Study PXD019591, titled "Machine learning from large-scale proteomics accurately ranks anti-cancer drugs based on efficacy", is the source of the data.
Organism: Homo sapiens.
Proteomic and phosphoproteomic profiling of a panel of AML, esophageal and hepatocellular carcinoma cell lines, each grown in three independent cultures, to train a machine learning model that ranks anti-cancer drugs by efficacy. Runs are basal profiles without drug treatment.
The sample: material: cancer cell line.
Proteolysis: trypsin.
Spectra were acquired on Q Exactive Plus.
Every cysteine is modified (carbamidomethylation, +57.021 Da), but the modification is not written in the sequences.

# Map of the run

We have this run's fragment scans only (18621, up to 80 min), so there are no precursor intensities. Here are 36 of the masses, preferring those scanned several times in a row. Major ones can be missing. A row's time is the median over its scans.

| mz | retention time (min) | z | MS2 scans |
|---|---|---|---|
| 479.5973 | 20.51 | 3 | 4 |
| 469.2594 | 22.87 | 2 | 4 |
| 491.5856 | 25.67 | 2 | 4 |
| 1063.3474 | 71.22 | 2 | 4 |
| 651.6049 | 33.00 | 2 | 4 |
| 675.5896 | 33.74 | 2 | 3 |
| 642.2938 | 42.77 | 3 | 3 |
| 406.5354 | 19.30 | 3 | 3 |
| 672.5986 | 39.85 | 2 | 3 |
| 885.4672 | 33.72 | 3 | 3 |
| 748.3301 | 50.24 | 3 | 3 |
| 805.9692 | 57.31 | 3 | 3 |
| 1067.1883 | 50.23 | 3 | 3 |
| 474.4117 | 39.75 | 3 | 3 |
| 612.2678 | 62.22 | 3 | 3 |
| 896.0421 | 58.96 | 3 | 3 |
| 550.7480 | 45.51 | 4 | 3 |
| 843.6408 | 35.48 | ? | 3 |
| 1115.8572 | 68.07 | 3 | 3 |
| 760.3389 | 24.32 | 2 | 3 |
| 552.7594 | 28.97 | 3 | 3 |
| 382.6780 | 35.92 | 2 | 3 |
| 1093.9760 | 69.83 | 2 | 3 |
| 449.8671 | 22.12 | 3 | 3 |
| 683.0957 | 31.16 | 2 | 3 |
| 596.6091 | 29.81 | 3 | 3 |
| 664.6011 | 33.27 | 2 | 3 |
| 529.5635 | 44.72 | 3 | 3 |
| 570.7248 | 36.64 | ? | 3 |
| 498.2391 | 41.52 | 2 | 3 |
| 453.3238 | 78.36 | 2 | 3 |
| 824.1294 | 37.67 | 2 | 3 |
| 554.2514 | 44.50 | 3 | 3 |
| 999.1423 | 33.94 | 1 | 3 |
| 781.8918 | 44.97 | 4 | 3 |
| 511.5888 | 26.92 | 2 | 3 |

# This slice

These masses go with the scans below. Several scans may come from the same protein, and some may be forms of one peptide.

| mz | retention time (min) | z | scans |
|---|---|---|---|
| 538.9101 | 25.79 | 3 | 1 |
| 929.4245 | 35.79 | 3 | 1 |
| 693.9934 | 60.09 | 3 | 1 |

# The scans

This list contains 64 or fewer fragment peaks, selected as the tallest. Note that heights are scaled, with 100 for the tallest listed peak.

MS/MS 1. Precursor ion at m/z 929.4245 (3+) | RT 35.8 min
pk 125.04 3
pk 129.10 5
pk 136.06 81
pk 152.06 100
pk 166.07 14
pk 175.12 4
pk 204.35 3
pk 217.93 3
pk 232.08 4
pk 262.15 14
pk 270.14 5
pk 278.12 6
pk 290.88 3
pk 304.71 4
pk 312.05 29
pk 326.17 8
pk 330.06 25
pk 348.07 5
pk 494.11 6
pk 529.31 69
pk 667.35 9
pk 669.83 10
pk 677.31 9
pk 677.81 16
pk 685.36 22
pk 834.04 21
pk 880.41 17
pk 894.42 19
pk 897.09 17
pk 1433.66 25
Ions assigned: y(1) = 175.12, y(2) = 262.15, y(5) = 529.31, y(12)²⁺ = 677.31, b(9) = 894.42, b(14) = 1433.66, y(7)-H3PO4 = 685.36, b(3)-H2O = 270.14, int. PLD = 326.17
Sequence: SSLPLDHGSPAQENPESEKSS[Phospho]PAVSR (uncertain, 55%); else SSLPLDHGSPAQENPESEKS[Phospho]SPAVSR (outside chance, 5%)
The peaks do not settle the modification site.

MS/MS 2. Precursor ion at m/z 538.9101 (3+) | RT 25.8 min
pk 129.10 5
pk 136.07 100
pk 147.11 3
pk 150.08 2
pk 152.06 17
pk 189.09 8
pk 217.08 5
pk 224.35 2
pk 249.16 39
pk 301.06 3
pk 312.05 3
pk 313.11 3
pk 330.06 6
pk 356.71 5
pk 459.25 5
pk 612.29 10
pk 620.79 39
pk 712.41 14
Ions assigned: y(1) = 147.11, y(4) = 459.25, y(6) = 712.41, y(6)²⁺ = 356.71, y(1)-H2O = 129.10, y(11)-H3PO4²⁺ = 620.79, a(2) = 249.16
Sequence: YISENES[Phospho]PRPSQK (favoured, 70%); else YIS[Phospho]ENESPRPSQK (outside chance, 15%)
The peaks do not settle the modification site.

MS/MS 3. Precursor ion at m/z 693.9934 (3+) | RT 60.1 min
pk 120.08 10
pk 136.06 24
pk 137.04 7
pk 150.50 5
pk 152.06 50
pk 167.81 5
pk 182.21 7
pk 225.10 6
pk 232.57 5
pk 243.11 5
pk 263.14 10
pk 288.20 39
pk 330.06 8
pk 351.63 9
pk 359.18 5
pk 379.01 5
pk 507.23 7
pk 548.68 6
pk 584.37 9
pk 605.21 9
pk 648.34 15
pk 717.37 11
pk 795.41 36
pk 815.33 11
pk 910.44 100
Ions assigned: y(2) = 263.14, y(5) = 648.34, y(6) = 795.41, y(7) = 910.44, b(2) = 225.10, b(6) = 605.21, b(7)²⁺ = 351.63, b(8) = 815.33, b(6)-H3PO4 = 507.23, b(8)-H3PO4 = 717.37, b(8)-H3PO4²⁺ = 359.18, int. QN = 243.11, imm(F) = 120.08
Sequence: SHS[Phospho]VGGPLQNIDFTQRPF (favoured, 75%); else S[Phospho]HSVGGPLQNIDFTQRPF (outside chance, 10%)
The peaks do not settle the modification site.

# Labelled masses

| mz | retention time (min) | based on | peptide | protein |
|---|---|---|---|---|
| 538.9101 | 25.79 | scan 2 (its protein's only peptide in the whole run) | YISENES[Phospho]PRPSQK (site uncertain) | USP1 (rests on one peptide) |
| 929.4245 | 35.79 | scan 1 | SSLPLDHGSPAQENPESEKSS[Phospho]PAVSR (uncertain) | DENND4C, if the peptide is right |
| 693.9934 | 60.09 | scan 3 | SHS[Phospho]VGGPLQNIDFTQRPF (site uncertain) | DENND4C |